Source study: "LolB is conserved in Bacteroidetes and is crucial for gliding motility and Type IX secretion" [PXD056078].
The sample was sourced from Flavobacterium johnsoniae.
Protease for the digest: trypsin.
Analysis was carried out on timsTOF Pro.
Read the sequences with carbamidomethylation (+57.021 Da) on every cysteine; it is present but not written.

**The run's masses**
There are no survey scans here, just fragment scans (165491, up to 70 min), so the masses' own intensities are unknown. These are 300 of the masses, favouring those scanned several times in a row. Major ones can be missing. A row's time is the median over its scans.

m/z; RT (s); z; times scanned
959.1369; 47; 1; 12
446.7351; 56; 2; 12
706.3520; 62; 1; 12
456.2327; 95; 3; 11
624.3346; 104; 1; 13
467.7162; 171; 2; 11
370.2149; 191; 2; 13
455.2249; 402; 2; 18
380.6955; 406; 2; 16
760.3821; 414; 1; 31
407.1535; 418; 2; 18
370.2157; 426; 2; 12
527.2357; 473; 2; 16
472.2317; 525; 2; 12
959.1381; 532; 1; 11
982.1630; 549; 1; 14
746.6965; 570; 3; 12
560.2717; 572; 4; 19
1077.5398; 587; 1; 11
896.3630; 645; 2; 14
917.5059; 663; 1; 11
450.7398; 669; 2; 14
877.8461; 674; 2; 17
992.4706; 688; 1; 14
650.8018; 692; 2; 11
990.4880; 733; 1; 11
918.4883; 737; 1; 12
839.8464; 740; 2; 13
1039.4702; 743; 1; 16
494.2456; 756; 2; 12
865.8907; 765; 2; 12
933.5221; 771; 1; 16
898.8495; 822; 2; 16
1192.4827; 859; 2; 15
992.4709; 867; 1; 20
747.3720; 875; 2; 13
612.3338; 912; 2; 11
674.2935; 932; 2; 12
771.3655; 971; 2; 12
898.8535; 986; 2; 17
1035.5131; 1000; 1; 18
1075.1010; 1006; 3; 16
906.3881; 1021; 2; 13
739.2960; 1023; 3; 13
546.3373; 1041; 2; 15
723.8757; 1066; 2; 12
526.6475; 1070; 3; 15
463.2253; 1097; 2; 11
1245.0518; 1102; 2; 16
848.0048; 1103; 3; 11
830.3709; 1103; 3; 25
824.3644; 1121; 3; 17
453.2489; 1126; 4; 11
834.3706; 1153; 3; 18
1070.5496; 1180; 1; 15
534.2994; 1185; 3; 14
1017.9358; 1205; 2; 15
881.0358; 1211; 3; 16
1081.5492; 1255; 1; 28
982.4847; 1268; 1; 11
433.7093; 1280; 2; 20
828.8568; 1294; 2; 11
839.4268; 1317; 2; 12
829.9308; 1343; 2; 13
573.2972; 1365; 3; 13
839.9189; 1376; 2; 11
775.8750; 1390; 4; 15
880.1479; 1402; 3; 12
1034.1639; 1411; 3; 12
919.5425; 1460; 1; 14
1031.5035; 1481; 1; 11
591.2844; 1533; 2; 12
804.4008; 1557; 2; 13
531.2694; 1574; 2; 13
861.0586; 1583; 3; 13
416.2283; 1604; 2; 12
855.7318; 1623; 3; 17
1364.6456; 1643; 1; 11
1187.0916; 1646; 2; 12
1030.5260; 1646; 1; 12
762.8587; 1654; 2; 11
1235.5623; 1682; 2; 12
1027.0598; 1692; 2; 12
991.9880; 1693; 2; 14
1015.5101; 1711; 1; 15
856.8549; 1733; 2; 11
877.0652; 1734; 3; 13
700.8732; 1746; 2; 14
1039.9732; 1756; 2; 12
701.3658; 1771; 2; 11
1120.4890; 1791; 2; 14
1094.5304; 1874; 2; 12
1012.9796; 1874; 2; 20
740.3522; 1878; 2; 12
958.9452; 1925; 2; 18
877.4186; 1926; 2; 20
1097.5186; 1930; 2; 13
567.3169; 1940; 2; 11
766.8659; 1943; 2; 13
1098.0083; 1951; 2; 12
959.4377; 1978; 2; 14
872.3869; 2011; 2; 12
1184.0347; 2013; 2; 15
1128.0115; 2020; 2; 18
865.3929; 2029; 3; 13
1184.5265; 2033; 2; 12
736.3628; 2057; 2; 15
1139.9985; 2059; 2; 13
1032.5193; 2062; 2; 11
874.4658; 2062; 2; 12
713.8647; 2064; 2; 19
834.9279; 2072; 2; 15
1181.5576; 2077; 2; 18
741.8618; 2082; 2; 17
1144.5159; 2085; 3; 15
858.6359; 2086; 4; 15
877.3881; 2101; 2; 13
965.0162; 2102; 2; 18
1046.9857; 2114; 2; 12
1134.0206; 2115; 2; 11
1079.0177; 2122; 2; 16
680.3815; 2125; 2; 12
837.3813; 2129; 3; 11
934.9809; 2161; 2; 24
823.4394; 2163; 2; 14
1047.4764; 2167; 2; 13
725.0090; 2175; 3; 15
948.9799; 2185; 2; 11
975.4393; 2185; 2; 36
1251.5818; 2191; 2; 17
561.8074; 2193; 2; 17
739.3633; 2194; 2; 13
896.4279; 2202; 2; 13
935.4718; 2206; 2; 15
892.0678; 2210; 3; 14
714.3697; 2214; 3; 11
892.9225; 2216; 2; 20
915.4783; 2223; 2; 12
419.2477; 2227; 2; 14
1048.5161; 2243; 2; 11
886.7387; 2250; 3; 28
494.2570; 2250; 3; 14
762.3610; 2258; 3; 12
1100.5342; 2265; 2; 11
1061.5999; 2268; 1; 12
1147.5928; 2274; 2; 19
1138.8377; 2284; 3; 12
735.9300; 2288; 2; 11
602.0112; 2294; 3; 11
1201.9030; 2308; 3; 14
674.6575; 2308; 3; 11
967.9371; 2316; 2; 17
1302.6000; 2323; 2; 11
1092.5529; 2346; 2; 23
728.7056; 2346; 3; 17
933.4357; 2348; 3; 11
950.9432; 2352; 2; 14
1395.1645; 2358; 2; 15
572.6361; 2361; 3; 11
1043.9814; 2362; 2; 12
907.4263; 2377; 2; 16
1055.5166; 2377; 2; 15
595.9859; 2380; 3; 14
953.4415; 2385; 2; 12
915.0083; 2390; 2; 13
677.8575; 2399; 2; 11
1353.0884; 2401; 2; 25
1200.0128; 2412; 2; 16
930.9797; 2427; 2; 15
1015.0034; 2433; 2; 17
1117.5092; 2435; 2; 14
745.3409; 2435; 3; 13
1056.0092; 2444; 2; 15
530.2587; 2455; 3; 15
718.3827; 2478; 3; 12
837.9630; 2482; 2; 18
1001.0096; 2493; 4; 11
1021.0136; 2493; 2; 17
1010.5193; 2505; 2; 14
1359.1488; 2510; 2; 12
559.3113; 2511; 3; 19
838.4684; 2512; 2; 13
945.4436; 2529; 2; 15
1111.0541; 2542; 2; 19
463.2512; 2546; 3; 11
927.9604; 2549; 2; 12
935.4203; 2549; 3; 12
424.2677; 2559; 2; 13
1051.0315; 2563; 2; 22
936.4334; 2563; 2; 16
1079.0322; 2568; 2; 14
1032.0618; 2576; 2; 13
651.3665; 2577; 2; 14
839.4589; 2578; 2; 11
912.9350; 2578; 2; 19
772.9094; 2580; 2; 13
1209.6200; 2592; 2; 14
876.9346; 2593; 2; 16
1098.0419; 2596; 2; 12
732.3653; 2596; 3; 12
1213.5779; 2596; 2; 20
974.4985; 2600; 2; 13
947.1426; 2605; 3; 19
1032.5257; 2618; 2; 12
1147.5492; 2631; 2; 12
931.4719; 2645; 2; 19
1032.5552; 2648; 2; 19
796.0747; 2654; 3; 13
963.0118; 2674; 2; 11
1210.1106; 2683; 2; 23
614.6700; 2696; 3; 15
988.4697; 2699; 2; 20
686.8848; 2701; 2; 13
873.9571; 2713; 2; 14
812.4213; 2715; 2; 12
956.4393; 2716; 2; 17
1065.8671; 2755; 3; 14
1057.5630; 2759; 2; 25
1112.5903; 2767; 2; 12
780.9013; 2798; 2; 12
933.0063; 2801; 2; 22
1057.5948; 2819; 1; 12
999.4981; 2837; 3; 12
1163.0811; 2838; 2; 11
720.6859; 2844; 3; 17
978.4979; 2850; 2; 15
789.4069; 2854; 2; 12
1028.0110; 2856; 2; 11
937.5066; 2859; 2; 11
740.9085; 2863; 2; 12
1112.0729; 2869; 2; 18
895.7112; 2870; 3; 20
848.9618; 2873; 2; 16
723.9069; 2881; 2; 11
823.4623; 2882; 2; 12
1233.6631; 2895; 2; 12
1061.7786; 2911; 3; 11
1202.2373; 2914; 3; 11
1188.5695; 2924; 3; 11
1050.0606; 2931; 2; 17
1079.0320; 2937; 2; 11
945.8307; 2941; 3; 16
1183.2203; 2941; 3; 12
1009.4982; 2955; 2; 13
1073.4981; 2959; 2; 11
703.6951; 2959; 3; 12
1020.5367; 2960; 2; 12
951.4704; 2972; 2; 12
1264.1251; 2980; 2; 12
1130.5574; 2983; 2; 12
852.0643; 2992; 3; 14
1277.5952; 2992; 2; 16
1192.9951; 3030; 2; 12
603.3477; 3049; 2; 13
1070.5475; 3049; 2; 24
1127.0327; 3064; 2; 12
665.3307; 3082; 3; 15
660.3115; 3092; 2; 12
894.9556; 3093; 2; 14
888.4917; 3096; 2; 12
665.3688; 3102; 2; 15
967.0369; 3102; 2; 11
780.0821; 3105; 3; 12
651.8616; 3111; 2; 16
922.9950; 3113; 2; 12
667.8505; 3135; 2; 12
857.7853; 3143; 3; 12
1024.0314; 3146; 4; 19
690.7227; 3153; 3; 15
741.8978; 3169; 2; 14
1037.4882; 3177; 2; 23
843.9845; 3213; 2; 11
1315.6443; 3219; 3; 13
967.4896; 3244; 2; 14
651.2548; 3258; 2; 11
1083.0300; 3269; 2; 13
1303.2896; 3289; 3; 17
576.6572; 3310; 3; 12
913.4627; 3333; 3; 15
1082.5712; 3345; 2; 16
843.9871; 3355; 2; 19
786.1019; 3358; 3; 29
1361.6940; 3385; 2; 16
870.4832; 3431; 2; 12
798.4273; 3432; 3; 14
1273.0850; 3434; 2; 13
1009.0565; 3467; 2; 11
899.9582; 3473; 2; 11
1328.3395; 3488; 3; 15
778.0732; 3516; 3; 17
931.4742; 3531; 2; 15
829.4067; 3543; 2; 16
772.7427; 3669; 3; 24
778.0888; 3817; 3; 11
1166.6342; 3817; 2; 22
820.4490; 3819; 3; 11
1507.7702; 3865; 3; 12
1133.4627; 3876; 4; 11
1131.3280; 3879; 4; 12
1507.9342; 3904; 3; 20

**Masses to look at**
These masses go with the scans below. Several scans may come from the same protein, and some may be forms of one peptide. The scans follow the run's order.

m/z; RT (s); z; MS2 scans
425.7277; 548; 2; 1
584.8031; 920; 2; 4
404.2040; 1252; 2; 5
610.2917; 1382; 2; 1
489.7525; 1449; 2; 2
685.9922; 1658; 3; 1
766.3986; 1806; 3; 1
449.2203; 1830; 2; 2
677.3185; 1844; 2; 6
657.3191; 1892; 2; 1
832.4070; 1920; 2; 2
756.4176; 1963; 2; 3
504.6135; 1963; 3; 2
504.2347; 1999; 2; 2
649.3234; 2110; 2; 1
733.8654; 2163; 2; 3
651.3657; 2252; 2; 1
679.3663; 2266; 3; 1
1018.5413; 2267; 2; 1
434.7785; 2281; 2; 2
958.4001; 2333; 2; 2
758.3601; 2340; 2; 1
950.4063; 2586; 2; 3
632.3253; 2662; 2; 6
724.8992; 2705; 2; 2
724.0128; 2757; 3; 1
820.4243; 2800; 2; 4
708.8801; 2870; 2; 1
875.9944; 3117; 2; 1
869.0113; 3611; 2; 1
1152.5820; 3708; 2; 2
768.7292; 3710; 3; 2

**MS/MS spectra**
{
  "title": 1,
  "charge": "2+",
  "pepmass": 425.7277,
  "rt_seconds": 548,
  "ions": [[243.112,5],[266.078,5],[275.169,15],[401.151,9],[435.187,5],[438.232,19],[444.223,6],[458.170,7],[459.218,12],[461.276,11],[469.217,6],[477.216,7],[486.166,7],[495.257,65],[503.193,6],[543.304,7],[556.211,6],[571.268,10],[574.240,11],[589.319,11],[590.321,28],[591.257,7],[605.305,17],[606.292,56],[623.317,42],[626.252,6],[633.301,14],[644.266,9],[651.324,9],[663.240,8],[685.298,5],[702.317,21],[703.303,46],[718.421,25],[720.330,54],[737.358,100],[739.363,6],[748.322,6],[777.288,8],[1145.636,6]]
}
Potential peptides:
1) LNQGYGAK (0.99)
Assigned peaks: 275.169: y3, 438.232: y4, 495.257: y5, 623.317: y6, 737.358: y7, 633.301: b6, 606.292: y6-NH3, 720.330: y7-NH3, 605.305: a6

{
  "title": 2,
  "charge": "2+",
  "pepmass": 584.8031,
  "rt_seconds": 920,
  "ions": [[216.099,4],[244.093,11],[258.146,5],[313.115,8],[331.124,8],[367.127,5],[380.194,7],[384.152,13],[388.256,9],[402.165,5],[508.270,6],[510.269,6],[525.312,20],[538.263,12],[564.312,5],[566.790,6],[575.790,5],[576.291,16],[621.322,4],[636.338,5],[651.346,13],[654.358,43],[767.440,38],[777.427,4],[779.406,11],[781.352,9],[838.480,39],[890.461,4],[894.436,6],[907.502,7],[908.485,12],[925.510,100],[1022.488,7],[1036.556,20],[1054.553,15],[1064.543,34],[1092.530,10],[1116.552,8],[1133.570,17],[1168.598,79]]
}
Potential peptides:
1) NESAIEHLQK (0.99)
Assigned peaks: 388.256: y3, 525.312: y4, 654.358: y5, 767.440: y6, 838.480: y7, 925.510: y8, 1054.553: y9, 244.093: b2, 331.124: b3, 402.165: b4, 781.352: b7, 894.436: b8, 1022.488: b9, 258.146: y2-NH3, 636.338: y5-H2O, 907.502: y8-H2O, 908.485: y8-NH3, 1036.556: y9-H2O, 313.115: b3-H2O, 384.152: b4-H2O, 216.099: a2, 575.790: parent-H2O(2+), 576.291: parent-NH3(2+), 1168.598: parent, 380.194: int(IEH)

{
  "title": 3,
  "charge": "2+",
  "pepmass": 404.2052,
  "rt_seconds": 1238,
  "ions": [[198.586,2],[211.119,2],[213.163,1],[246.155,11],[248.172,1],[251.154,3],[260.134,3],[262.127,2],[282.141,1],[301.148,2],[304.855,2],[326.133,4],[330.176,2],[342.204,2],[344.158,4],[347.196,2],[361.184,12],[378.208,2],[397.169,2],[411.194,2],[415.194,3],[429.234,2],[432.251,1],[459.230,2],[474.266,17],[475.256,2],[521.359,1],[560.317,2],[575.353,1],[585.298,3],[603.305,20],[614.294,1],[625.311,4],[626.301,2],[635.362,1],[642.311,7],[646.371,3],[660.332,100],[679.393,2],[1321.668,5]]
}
Potential peptides:
1) FGELDAR (0.99)
Assigned peaks: 246.155: y2, 361.184: y3, 474.266: y4, 603.305: y5, 660.332: y6, 344.158: y3-NH3, 585.298: y5-H2O, 642.311: y6-H2O

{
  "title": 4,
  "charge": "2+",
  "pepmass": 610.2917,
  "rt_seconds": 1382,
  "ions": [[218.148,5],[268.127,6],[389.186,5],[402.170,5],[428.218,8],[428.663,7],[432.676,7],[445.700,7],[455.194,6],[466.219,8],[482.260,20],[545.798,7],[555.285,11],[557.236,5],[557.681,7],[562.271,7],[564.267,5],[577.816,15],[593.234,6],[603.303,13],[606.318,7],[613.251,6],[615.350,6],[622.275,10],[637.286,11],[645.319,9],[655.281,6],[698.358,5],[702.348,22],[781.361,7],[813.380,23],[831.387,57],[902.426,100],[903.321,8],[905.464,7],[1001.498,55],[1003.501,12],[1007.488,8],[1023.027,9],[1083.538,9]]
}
Potential peptides:
1) SMVAEGYYATK (0.99)
Assigned peaks: 482.260: y4, 645.319: y5, 702.348: y6, 831.387: y7, 902.426: y8, 1001.498: y9, 389.186: b4, 813.380: y7-H2O, 557.236: b6-H2O, 455.194: int(GYYA)

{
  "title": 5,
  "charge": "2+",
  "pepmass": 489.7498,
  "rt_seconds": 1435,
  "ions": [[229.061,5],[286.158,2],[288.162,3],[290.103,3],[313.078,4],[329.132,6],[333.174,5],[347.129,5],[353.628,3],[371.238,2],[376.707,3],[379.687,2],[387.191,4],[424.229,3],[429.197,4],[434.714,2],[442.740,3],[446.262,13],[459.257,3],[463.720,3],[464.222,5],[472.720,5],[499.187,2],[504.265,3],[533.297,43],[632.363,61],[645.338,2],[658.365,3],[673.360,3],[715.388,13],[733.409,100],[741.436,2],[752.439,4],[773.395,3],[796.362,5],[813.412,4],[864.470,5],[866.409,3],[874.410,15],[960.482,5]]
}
Potential peptides:
1) NMTVSLADK (0.99)
Assigned peaks: 333.174: y3, 446.262: y4, 533.297: y5, 632.363: y6, 733.409: y7, 229.061: b2-NH3, 329.132: b3-H2O, 387.191: int(SLAD)

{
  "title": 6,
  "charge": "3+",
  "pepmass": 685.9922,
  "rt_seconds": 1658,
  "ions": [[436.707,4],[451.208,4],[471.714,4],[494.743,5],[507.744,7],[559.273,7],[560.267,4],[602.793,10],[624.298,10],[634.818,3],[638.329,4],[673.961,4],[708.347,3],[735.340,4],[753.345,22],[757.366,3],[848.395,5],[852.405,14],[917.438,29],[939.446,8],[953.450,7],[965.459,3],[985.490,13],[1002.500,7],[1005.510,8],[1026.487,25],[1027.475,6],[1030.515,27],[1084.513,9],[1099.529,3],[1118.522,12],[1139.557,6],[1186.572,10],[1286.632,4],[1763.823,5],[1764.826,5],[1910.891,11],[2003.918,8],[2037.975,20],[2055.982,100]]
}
Potential peptides:
1) YKHNPNYLSSVEFDTNK (0.99)
Assigned peaks: 624.298: y5, 753.345: y6, 852.405: y7, 939.446: y8, 1026.487: y9, 1139.557: y10, 757.366: y13(2+), 1764.826: y15, 917.438: b7, 1030.515: b8, 559.273: b9(2+), 602.793: b10(2+), 735.340: y6-H2O, 1099.529: b9-H2O, 1186.572: b10-H2O, 1286.632: b11-NH3, 708.347: b12-NH3(2+), 2055.982: parent

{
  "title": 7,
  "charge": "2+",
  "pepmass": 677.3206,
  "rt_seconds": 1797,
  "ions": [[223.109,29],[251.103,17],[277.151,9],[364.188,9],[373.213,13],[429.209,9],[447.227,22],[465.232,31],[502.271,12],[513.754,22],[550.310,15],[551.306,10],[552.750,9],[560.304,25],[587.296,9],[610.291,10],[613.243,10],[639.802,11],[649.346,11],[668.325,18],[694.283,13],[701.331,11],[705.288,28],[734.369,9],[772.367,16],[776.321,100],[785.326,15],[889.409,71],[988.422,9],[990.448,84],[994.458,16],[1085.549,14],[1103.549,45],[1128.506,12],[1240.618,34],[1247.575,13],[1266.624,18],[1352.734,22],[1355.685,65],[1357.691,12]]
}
Potential peptides:
1) SYLTIACGDPEK (0.99)
Assigned peaks: 373.213: y3, 705.288: y6, 776.321: y7, 889.409: y8, 990.448: y9, 1103.549: y10, 1266.624: y11, 251.103: b2, 364.188: b3, 465.232: b4, 649.346: b6, 1085.549: y10-H2O, 447.227: b4-H2O, 560.304: b5-H2O, 223.109: a2, 668.325: parent-H2O(2+)

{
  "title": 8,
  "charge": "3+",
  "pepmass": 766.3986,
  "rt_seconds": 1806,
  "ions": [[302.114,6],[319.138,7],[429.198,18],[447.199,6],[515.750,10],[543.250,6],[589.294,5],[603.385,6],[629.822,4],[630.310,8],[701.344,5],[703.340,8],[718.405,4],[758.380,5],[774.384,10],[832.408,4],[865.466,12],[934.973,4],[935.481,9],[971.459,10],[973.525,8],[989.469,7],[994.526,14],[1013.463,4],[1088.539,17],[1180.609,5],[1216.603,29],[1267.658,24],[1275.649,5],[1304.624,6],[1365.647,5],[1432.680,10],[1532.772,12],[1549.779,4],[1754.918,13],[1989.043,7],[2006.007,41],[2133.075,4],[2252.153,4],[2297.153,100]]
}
Potential peptides:
1) YKHNPNYLSSVEFDTNKLK (0.90)
Assigned peaks: 603.385: y5, 718.405: y6, 865.466: y7, 994.526: y8, 1180.609: y10, 1267.658: y11, 1754.918: y15, 934.973: y16(2+), 2006.007: y17, 515.750: b8(2+), 1432.680: b12, 2133.075: b18-H2O, 2297.153: parent, 935.481: y16(2+)+i

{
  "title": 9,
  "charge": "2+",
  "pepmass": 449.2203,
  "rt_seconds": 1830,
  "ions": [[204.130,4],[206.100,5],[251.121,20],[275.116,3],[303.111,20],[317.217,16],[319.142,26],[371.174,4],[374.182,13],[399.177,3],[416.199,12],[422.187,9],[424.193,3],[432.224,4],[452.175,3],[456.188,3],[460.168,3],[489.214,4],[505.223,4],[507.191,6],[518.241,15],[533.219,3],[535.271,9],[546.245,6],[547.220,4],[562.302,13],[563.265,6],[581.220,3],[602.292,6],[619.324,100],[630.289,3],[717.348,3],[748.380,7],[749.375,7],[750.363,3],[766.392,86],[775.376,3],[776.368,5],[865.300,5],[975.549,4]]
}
Potential peptides:
1) MFGNMIGK (0.99)
Assigned peaks: 317.217: y3, 562.302: y5, 619.324: y6, 766.392: y7, 581.220: b5, 602.292: y6-NH3, 251.121: a2, 303.111: int(GNM), 319.142: int(FGN), 416.199: int(GNMI)

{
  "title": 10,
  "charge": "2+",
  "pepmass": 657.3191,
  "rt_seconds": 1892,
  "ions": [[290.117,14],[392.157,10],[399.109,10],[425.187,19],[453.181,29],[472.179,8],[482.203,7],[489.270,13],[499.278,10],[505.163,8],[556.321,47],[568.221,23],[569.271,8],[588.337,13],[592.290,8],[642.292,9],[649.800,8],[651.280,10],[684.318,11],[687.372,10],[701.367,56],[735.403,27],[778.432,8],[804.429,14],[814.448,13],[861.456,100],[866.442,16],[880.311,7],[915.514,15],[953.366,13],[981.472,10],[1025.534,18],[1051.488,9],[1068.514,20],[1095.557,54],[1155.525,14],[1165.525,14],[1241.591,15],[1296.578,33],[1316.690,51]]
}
Potential peptides:
1) AM[Oxidation]AYGFTGPNLR (0.90)
Assigned peaks: 556.321: y5, 804.429: y7, 861.456: y8, 1095.557: y10, 290.117: b3, 453.181: b4, 425.187: a4

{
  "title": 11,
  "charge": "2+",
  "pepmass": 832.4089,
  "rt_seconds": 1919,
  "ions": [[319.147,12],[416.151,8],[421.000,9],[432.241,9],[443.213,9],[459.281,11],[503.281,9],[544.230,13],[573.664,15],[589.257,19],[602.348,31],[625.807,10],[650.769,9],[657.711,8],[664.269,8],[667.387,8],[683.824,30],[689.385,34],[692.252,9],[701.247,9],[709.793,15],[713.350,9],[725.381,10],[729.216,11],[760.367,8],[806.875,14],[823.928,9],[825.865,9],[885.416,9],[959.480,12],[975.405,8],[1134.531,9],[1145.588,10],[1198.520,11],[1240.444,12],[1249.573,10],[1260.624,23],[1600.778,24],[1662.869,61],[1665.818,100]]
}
Potential peptides:
1) GFAENNNEVSVALDGK (0.90)
Assigned peaks: 432.241: y4, 503.281: y5, 602.348: y6, 689.385: y7, 1145.588: y11, 975.405: b9

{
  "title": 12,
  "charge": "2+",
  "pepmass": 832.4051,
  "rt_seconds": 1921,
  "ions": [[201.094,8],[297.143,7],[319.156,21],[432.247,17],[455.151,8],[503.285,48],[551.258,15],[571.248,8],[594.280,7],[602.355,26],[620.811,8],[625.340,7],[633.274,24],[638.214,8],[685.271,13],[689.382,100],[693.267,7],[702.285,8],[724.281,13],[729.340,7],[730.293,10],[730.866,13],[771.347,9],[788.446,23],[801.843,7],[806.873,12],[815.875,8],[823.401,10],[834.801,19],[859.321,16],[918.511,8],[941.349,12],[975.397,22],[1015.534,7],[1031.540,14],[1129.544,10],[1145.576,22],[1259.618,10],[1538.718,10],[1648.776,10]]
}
The same precursor as scan 11 and at about the same time. Recurring here: scan 11's y4, y5, y6, y7 and y11.
Potential peptides:
1) GFAENNNEVSVALDGK (0.99)
Assigned peaks: 319.156: y3, 432.247: y4, 503.285: y5, 602.355: y6, 689.382: y7, 788.446: y8, 1031.540: y10, 1145.576: y11, 1259.618: y12, 633.274: b6, 730.293: b7-NH3, 859.321: b8-NH3, 823.401: parent-H2O(2+)

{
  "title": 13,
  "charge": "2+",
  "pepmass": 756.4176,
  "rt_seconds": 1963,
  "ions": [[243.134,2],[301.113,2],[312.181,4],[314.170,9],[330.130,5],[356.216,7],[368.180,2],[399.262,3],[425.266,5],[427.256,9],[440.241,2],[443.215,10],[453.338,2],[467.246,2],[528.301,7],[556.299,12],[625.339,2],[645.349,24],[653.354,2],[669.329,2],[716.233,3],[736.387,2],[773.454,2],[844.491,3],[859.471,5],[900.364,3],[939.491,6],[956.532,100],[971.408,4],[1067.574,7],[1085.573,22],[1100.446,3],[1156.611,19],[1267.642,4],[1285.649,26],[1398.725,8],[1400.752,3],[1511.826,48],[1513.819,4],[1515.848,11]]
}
Potential peptides:
1) ILEAEPTIGYIHR (0.99)
Assigned peaks: 312.181: y2, 425.266: y3, 645.349: y5, 859.471: y7, 956.532: y8, 1085.573: y9, 1156.611: y10, 1285.649: y11, 1398.725: y12, 356.216: b3, 427.256: b4, 556.299: b5, 653.354: b6, 939.491: y8-NH3, 1067.574: y9-H2O, 1267.642: y11-H2O, 736.387: b7-H2O, 399.262: a4, 528.301: a5, 1511.826: parent, 243.134: int(LE), 314.170: int(LEA), 330.130: int(EAE), 443.215: int(LEAE)

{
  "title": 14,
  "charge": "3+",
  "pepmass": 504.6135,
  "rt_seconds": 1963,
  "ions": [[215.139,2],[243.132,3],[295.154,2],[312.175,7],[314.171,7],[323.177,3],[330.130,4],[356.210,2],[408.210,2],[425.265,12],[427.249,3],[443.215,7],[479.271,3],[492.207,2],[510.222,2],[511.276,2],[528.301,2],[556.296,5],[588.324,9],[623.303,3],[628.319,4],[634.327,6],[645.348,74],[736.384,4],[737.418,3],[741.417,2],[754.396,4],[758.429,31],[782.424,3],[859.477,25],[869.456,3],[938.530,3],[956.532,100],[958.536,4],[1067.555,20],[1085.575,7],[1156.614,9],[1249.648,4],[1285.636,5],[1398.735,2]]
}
Same neutral mass as scan 13, in a different charge state and at about the same time. Recurring here: that scan's y3, y5, y7, y8, y9, y10, y11 and y12.
Potential peptides:
1) ILEAEPTIGYIHR (0.99)
Assigned peaks: 312.175: y2, 425.265: y3, 588.324: y4, 645.348: y5, 323.177: y5(2+), 758.429: y6, 859.477: y7, 956.532: y8, 1085.575: y9, 1156.614: y10, 1285.636: y11, 1398.735: y12, 427.249: b4, 556.296: b5, 754.396: b7, 295.154: y2-NH3, 628.319: y5-NH3, 938.530: y8-H2O, 1067.555: y9-H2O, 634.327: y11-H2O(2+), 736.384: b7-H2O, 528.301: a5, 215.139: int(TI), 243.132: int(LE), 314.171: int(LEA), 330.130: int(EAE), 443.215: int(LEAE)

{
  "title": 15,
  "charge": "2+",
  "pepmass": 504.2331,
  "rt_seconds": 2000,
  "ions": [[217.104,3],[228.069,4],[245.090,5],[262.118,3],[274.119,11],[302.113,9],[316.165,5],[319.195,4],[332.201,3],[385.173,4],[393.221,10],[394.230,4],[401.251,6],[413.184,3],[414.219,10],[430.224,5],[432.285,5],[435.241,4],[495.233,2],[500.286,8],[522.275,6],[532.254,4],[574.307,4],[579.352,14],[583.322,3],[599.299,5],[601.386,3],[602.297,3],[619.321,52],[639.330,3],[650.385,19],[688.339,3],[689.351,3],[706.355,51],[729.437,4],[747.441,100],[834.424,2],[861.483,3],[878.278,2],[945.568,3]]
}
Potential peptides:
1) DWSPEAFR (0.99)
Assigned peaks: 393.221: y3, 522.275: y4, 619.321: y5, 706.355: y6, 302.113: b2, 602.297: y5-NH3, 688.339: y6-H2O, 274.119: a2, 495.233: parent-H2O(2+), 385.173: int(SPEA)
Likely co-fragmented peptide: FNPAFIATK/2 at m/z 504.78, with 262.118: b2, 432.285: y4, 579.352: y5, 650.385: y6, 747.441: y7, 861.483: y8

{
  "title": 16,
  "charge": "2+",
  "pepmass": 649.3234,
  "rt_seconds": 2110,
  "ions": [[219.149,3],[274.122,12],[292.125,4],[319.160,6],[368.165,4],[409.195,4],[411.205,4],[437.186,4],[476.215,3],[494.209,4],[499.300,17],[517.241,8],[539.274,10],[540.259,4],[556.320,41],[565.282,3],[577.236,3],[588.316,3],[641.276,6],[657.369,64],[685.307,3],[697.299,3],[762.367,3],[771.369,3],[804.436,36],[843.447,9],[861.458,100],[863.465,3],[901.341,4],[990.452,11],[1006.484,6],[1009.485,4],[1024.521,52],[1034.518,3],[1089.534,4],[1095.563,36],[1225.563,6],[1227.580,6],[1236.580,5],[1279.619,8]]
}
Against scan 10, this peptide measures about 15.99 Da lighter. Shared peaks include scan 10's y5, y7, y8 and y10. Shifted by that mass: scan 10's b3 to 274.122, b4 to 437.186.
Potential peptides:
1) AMAYGFTGPNLR (0.99)
Assigned peaks: 499.300: y4, 556.320: y5, 657.369: y6, 804.436: y7, 861.458: y8, 1024.521: y9, 1095.563: y10, 274.122: b3, 437.186: b4, 494.209: b5, 641.276: b6, 843.447: y8-H2O, 539.274: y10-H2O(2+)

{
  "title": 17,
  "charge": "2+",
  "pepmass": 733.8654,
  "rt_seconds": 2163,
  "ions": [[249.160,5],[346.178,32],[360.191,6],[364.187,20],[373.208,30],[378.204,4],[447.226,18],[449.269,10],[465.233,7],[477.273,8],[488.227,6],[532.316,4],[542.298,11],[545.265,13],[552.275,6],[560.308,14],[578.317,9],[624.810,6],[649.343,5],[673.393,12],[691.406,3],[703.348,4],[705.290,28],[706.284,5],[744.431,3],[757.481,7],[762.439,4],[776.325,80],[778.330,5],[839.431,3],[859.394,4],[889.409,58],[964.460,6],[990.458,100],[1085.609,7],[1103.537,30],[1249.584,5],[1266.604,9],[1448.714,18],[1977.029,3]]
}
Relative to scan 7, this peptide measures about 113.09 Da heavier. Recurring here: scan 7's y3, y6, y7, y8, y9, y10 and y11. Shifted by that mass: scan 7's b2 to 364.187 (b3 here), b3 to 477.273 (b4 here), b4 to 578.317 (b5 here), b6 to 762.439 (b7 here).
Potential peptides:
1) LSYLTIACGDPEK (0.99)
Assigned peaks: 373.208: y3, 705.290: y6, 776.325: y7, 889.409: y8, 990.458: y9, 1103.537: y10, 552.275: y10(2+), 1266.604: y11, 364.187: b3, 477.273: b4, 578.317: b5, 691.406: b6, 762.439: b7, 1249.584: y11-NH3, 346.178: b3-H2O, 560.308: b5-H2O, 673.393: b6-H2O, 744.431: b7-H2O, 360.191: int(YLT-H2O), 378.204: int(YLT), 465.233: int(SYLT)

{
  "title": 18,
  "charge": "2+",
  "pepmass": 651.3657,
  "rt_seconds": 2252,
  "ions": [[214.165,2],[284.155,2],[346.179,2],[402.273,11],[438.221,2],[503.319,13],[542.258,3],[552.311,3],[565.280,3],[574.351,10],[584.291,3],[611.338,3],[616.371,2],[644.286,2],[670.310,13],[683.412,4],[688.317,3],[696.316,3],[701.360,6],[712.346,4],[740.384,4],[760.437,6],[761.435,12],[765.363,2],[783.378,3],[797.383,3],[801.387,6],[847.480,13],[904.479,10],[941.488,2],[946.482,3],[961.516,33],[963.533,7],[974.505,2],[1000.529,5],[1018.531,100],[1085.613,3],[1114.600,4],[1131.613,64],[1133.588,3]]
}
Potential peptides:
1) AVIGGGSWATAIAK (0.99)
Assigned peaks: 402.273: y4, 503.319: y5, 574.351: y6, 760.437: y7, 847.480: y8, 904.479: y9, 961.516: y10, 1018.531: y11, 1131.613: y12, 1000.529: y11-H2O, 1114.600: y12-NH3

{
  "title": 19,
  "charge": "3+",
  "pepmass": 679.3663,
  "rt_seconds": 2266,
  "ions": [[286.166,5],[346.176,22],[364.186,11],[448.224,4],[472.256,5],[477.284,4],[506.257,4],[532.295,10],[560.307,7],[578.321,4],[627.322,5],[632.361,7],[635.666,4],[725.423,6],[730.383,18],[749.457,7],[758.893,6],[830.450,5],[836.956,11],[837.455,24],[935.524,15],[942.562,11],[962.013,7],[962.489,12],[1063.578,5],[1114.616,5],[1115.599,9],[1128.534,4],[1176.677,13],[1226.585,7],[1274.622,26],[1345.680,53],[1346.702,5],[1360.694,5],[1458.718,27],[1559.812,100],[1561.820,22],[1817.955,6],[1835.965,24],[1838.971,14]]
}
Against scan 17, this peptide measures about 569.36 Da heavier. Recurring here: that scan's b3 and b5. Shifted by that mass, divided by the ion's charge: scan 17's y3 to 942.562 (y9 here), y7 to 1345.680 (y13 here), y9 to 1559.812 (y15 here), y10(2+) to 836.956 (y16(2+) here), y11 to 1835.965 (y17 here).
Potential peptides:
1) LSYLTIACGDPEKASIVAK (0.99)
Assigned peaks: 942.562: y9, 1114.616: y11, 1345.680: y13, 1559.812: y15, 836.956: y16(2+), 1835.965: y17, 962.013: y18(2+), 364.186: b3, 578.321: b5, 1817.955: y17-H2O, 346.176: b3-H2O, 560.307: b5-H2O

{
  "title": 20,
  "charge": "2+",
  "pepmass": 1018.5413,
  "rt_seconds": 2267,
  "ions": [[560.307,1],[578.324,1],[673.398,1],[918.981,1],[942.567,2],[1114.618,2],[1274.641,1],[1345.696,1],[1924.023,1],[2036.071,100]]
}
The same neutral mass as scan 19, at another charge and at about the same time. Recurring here: that scan's b5, y9, y11 and y13.
Potential peptides:
1) LSYLTIACGDPEKASIVAK (0.90)
Assigned peaks: 942.567: y9, 1114.618: y11, 1274.641: y12, 1345.696: y13, 578.324: b5, 560.307: b5-H2O, 673.398: b6-H2O

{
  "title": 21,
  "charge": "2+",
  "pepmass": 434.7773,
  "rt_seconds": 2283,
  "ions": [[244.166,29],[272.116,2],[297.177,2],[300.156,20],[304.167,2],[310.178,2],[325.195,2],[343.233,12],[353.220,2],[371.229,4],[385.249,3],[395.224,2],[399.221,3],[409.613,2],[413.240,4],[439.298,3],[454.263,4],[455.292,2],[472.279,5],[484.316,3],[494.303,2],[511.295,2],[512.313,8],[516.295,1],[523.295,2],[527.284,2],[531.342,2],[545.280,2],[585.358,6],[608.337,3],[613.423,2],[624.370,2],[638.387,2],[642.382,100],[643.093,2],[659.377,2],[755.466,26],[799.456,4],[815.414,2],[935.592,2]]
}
Potential peptides:
1) LLGIEVPK (0.99)
Assigned peaks: 244.166: y2, 343.233: y3, 472.279: y4, 585.358: y5, 642.382: y6, 755.466: y7, 454.263: y4-H2O, 624.370: y6-H2O, 300.156: int(GIE), 399.221: int(GIEV), 413.240: int(LGIE)

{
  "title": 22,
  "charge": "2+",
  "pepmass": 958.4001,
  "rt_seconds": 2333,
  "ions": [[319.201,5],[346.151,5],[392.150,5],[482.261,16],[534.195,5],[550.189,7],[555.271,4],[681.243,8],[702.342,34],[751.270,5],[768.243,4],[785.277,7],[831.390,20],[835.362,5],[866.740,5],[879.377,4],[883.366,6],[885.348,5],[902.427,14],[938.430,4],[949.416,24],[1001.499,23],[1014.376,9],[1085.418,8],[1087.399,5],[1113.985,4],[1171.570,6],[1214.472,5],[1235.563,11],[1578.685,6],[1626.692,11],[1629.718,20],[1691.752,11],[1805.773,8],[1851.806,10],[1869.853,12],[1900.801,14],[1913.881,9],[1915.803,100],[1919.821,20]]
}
Against scan 4, this peptide measures about 696.22 Da heavier. Recurring here: that scan's y4, y6, y7, y8 and y9. Shifted by that mass: scan 4's b4 to 1085.418 (b10 here).
Potential peptides:
1) SAMMEMSM[Oxidation]VAEGYYATK (0.98)
Assigned peaks: 319.201: y3, 482.261: y4, 702.342: y6, 831.390: y7, 902.427: y8, 1001.499: y9, 1235.563: y11, 1626.692: y14, 879.377: y15(2+), 681.243: b6, 1014.376: b9, 1085.418: b10, 1214.472: b11, 1171.570: y11-CH4SO, 1915.803: parent

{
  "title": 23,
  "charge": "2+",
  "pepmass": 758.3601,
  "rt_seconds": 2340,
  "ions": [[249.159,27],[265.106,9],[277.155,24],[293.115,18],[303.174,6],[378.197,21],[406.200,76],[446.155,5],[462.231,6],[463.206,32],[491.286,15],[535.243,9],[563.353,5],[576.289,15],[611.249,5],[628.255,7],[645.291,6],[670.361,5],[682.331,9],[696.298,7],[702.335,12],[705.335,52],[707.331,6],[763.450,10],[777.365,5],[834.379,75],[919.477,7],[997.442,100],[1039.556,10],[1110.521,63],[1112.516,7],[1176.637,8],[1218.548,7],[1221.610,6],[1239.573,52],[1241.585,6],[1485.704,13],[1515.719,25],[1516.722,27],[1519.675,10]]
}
Potential peptides:
1) IYEIYEEICGAR (0.99)
Assigned peaks: 303.174: y3, 463.206: y4, 576.289: y5, 705.335: y6, 834.379: y7, 997.442: y8, 1110.521: y9, 1239.573: y10, 277.155: b2, 406.200: b3, 249.159: a2, 378.197: a3, 1515.719: parent, 293.115: int(YE), 535.243: int(EIYE), 1516.722: parent+i

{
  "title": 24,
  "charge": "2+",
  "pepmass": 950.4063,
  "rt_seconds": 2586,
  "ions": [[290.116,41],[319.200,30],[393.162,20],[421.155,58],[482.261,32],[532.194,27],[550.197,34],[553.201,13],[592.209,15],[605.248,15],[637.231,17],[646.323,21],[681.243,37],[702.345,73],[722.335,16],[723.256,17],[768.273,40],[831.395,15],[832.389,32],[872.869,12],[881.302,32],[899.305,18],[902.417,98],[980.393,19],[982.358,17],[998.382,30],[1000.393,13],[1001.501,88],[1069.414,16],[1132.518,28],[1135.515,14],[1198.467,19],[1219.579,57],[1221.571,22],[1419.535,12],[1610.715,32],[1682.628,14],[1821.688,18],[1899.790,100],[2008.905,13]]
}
Relative to scan 22, this peptide measures about 15.99 Da lighter. Shared peaks include scan 22's b6, y3, y4, y6, y7, y8 and y9. Shifted by that mass: that scan's b9 to 998.382, b10 to 1069.414, b11 to 1198.467, y11 to 1219.579, y14 to 1610.715.
Potential peptides:
1) SAMMEMSMVAEGYYATK (0.99)
Assigned peaks: 319.200: y3, 482.261: y4, 702.345: y6, 831.395: y7, 902.417: y8, 1001.501: y9, 1132.518: y10, 1219.579: y11, 1610.715: y14, 290.116: b3, 421.155: b4, 550.197: b5, 681.243: b6, 768.273: b7, 899.305: b8, 998.382: b9, 1069.414: b10, 1198.467: b11, 532.194: b5-H2O, 881.302: b8-H2O, 393.162: a4, 1899.790: parent

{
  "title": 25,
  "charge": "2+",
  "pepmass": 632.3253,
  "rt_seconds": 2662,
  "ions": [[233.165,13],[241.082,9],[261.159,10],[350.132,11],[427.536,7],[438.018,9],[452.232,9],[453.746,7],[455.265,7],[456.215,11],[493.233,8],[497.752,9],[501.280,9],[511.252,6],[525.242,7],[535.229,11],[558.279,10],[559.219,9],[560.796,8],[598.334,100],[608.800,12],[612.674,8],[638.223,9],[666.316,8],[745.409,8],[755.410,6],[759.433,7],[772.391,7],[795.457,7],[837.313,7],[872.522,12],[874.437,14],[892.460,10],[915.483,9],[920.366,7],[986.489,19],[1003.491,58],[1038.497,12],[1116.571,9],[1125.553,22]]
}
Potential peptides:
1) FLEEFPPAWK (0.99)
Assigned peaks: 501.280: y4, 598.334: y5, 745.409: y6, 874.437: y7, 1003.491: y8, 1116.571: y9, 261.159: b2, 666.316: b5, 493.233: y8-H2O(2+), 233.165: a2, 452.232: int(PPAW)

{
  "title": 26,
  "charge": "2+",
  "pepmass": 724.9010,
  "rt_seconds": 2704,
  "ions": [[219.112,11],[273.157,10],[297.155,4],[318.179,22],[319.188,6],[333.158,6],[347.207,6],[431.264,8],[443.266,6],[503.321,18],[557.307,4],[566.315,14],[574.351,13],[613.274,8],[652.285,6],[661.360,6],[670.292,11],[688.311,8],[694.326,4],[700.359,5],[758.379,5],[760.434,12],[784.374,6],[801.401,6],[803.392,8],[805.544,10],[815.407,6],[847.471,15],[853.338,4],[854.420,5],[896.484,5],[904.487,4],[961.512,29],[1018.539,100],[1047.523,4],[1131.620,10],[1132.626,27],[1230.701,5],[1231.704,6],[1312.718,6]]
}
Against scan 18, the neutral mass is about 147.07 Da heavier. Shared peaks include that scan's y5, y6, y7, y8, y9, y10, y11 and y12.
Potential peptides:
1) FAVIGGGSWATAIAK (0.99)
Assigned peaks: 503.321: y5, 574.351: y6, 760.434: y7, 847.471: y8, 904.487: y9, 961.512: y10, 1018.539: y11, 1131.620: y12, 566.315: y12(2+), 1230.701: y13, 219.112: b2, 318.179: b3, 431.264: b4, 1047.523: b11, 557.307: y12-H2O(2+), 1231.704: y13+i

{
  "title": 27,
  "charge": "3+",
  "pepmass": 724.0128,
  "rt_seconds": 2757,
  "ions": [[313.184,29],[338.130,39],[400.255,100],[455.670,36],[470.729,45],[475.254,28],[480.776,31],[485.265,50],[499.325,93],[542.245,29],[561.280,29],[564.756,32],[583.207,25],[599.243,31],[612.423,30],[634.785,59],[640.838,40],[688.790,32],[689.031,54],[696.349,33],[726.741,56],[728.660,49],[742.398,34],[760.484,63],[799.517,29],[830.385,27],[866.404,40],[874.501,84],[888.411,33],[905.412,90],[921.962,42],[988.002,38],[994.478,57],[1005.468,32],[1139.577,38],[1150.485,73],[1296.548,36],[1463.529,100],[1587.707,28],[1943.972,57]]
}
Potential peptides:
1) VAHPYSSYEDFDFIVPVGK (0.60)
Assigned peaks: 400.255: y4, 499.325: y5, 874.501: y8, 905.412: b8, 1296.548: b11, 475.254: int(DFIV)

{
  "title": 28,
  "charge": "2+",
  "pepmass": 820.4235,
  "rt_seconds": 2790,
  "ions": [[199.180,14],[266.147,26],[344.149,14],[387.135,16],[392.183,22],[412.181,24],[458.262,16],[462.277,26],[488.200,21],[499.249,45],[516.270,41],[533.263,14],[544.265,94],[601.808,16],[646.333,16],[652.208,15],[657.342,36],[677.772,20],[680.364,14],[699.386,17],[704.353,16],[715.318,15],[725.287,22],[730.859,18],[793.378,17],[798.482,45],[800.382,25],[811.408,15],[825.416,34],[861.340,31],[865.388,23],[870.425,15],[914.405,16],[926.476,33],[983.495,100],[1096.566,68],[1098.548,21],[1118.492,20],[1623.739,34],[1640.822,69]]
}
Potential peptides:
1) ISDDIIGTEYAAMLK (0.90)
Assigned peaks: 462.277: y4, 825.416: y7, 926.476: y8, 983.495: y9, 1096.566: y10, 544.265: b5, 657.342: b6, 516.270: a5, 811.408: parent-H2O(2+), 344.149: int(DDI)

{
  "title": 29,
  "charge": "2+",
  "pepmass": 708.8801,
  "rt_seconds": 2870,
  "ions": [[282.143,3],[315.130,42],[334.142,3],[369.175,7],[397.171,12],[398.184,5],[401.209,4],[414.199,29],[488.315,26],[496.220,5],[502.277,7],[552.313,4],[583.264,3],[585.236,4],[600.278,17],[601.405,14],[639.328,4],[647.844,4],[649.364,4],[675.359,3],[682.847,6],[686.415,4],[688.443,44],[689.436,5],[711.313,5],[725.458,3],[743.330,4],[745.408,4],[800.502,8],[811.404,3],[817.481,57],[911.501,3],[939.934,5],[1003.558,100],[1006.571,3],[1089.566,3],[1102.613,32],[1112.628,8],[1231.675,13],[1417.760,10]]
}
Potential peptides:
1) NAEVWESLSIIR (0.99)
Assigned peaks: 488.315: y4, 601.405: y5, 688.443: y6, 817.481: y7, 1003.558: y8, 502.277: y8(2+), 1102.613: y9, 1231.675: y10, 315.130: b3, 414.199: b4, 600.278: b5, 397.171: b4-NH3, 711.313: b6-H2O

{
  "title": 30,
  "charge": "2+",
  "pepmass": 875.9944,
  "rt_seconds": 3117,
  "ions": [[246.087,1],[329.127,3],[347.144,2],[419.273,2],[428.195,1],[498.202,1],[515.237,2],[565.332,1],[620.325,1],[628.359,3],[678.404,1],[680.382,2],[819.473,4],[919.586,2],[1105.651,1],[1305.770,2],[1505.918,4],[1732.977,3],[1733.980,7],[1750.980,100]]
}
Relative to scan 5, this peptide measures about 772.49 Da heavier. Shifted by that mass: scan 5's y3 to 1105.651 (y10 here), y5 to 1305.770 (y12 here), y7 to 1505.918 (y14 here).
Potential peptides:
1) NMTVSLADKIIFSAIK (0.90)
Assigned peaks: 565.332: y5, 678.404: y6, 919.586: y8, 1105.651: y10, 1305.770: y12, 1505.918: y14, 246.087: b2, 347.144: b3, 329.127: b3-H2O, 428.195: b4-H2O, 515.237: b5-H2O

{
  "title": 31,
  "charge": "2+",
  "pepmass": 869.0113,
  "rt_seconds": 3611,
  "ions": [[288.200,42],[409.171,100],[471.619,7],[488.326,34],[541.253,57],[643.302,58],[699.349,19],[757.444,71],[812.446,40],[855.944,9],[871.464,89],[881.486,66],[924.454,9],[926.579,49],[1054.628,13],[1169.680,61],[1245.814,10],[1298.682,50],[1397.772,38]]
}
Potential peptides:
1) LLIVEDEPNLLSILR (0.90)
Assigned peaks: 288.200: y2, 488.326: y4, 1054.628: y9, 1298.682: y11, 1397.772: y12, 812.446: b7

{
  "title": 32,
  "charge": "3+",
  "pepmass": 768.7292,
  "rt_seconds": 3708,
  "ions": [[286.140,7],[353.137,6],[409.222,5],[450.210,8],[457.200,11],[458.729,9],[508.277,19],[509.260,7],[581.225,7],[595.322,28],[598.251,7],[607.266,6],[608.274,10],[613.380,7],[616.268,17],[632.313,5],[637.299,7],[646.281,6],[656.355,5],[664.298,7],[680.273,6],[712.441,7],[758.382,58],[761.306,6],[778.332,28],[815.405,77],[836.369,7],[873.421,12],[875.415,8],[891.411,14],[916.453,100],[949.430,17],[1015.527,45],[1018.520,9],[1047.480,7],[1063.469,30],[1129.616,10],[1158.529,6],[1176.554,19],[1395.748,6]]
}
Potential peptides:
1) NINDSAYLGDLLVTGYSVFSR (0.99)
Assigned peaks: 409.222: y3, 595.322: y5, 758.382: y6, 815.405: y7, 916.453: y8, 458.729: y8(2+), 1015.527: y9, 457.200: b4, 778.332: b7, 891.411: b8, 1063.469: b10, 1176.554: b11, 450.210: y8-NH3(2+), 1395.748: y13-H2O, 598.251: b6-NH3, 761.306: b7-NH3, 873.421: b8-H2O, 1158.529: b11-H2O, 286.140: int(LGD)

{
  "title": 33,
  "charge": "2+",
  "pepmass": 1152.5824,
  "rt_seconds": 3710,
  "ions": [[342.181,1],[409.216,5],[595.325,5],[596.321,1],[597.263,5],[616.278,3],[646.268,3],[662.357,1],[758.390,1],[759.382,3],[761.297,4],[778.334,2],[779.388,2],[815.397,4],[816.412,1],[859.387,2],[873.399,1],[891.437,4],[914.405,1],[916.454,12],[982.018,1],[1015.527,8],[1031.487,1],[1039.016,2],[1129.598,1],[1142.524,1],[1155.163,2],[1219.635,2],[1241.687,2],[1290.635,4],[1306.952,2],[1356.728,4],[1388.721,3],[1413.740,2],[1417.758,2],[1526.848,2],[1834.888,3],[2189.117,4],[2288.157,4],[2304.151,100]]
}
The same neutral mass as scan 32, in a different charge state and at about the same time. Shared peaks include that scan's b7, y3, y5, y6, y7, y8 and y9.
Potential peptides:
1) NINDSAYLGDLLVTGYSVFSR (0.99)
Assigned peaks: 409.216: y3, 595.325: y5, 758.390: y6, 815.397: y7, 916.454: y8, 1015.527: y9, 1241.687: y11, 1356.728: y12, 1413.740: y13, 1526.848: y14, 982.018: y18(2+), 1039.016: y19(2+), 342.181: b3, 778.334: b7, 891.437: b8, 1388.721: b13, 597.263: b6-H2O, 761.297: b7-NH3, 873.399: b8-H2O, 2304.151: parent

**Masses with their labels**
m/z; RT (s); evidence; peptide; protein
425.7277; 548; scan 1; LNQGYGAK; Glycerol-3-phosphate dehydrogenase (A5FLX1)
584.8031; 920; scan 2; NESAIEHLQK; Glycerol-3-phosphate dehydrogenase (A5FLX1)
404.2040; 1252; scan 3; FGELDAR; Two component transcriptional regulator, winged helix family (A0A1M6UZK4)
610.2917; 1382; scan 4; SMVAEGYYATK; Glycerol-3-phosphate dehydrogenase (A5FLX1)
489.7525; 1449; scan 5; NMTVSLADK; Glycerol-3-phosphate dehydrogenase (A5FLX1)
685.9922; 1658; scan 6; YKHNPNYLSSVEFDTNK; Glycerol-3-phosphate dehydrogenase (A5FLX1)
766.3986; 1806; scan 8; YKHNPNYLSSVEFDTNKLK; Glycerol-3-phosphate dehydrogenase (A5FLX1)
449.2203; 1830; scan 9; MFGNMIGK; Glycerol-3-phosphate dehydrogenase (A5FLX1)
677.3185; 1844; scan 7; SYLTIACGDPEK; Glycerol-3-phosphate dehydrogenase (A5FLX1)
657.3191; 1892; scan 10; AM[Oxidation]AYGFTGPNLR; nuoD
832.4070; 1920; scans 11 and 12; GFAENNNEVSVALDGK; Two component transcriptional regulator, winged helix family (A0A1M6UZK4)
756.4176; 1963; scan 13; ILEAEPTIGYIHR; nuoD
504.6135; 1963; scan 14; ILEAEPTIGYIHR; nuoD
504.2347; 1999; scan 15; DWSPEAFR; nuoD
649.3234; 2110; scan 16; AMAYGFTGPNLR; nuoD
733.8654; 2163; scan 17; LSYLTIACGDPEK; Glycerol-3-phosphate dehydrogenase (A5FLX1)
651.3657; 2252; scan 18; AVIGGGSWATAIAK; Glycerol-3-phosphate dehydrogenase (A5FLX1)
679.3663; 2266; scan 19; LSYLTIACGDPEKASIVAK; Glycerol-3-phosphate dehydrogenase (A5FLX1)
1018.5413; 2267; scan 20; LSYLTIACGDPEKASIVAK; Glycerol-3-phosphate dehydrogenase (A5FLX1)
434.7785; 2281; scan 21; LLGIEVPK; nuoD
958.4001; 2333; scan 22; SAMMEMSM[Oxidation]VAEGYYATK; Glycerol-3-phosphate dehydrogenase (A5FLX1)
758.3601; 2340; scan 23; IYEIYEEICGAR; nuoD
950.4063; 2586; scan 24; SAMMEMSMVAEGYYATK; Glycerol-3-phosphate dehydrogenase (A5FLX1)
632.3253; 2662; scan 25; FLEEFPPAWK; nuoD
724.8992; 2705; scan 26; FAVIGGGSWATAIAK; Glycerol-3-phosphate dehydrogenase (A5FLX1)
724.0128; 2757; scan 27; VAHPYSSYEDFDFIVPVGK (uncertain); nuoD, if the peptide is right
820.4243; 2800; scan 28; ISDDIIGTEYAAMLK; Glycerol-3-phosphate dehydrogenase (A5FLX1)
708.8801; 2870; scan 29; NAEVWESLSIIR; nuoD
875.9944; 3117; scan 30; NMTVSLADKIIFSAIK; Glycerol-3-phosphate dehydrogenase (A5FLX1)
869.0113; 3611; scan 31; LLIVEDEPNLLSILR; Two component transcriptional regulator, winged helix family (A0A1M6UZK4)
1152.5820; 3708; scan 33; NINDSAYLGDLLVTGYSVFSR; Glycerol-3-phosphate dehydrogenase (A5FLX1)
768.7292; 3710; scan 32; NINDSAYLGDLLVTGYSVFSR; Glycerol-3-phosphate dehydrogenase (A5FLX1)

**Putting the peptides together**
- Scans 1, 2, 4, 5, 6, 7, 8, 9, 17, 18, 19, 20, 22, 24, 26, 28, 30, 32 and 33: 16 peptides of Glycerol-3-phosphate dehydrogenase (Fjoh_0762, A5FLX1). These scans cover residues 7-21, 36-64, 94-109, 151-169, 180-194, 238-258, 261-268, 274-290 and 295-302 of its 331 residues.
- Scans 3, 11, 12 and 31: 3 peptides of Two component transcriptional regulator, winged helix family (SAMN05444388_104184, A0A1M6UZK4). These scans cover residues 3-17, 19-34 and 105-111 of its 224 residues.
- Scans 10, 13, 14, 15, 16, 21, 23, 25 and 29: 7 peptides of NADH-quinone oxidoreductase subunit D (nuoD, A5FKI7). These scans cover residues 54-66, 106-113, 158-169, 183-190, 195-204, 231-242 and 282-293 of its 412 residues. Scan 27 may belong here too.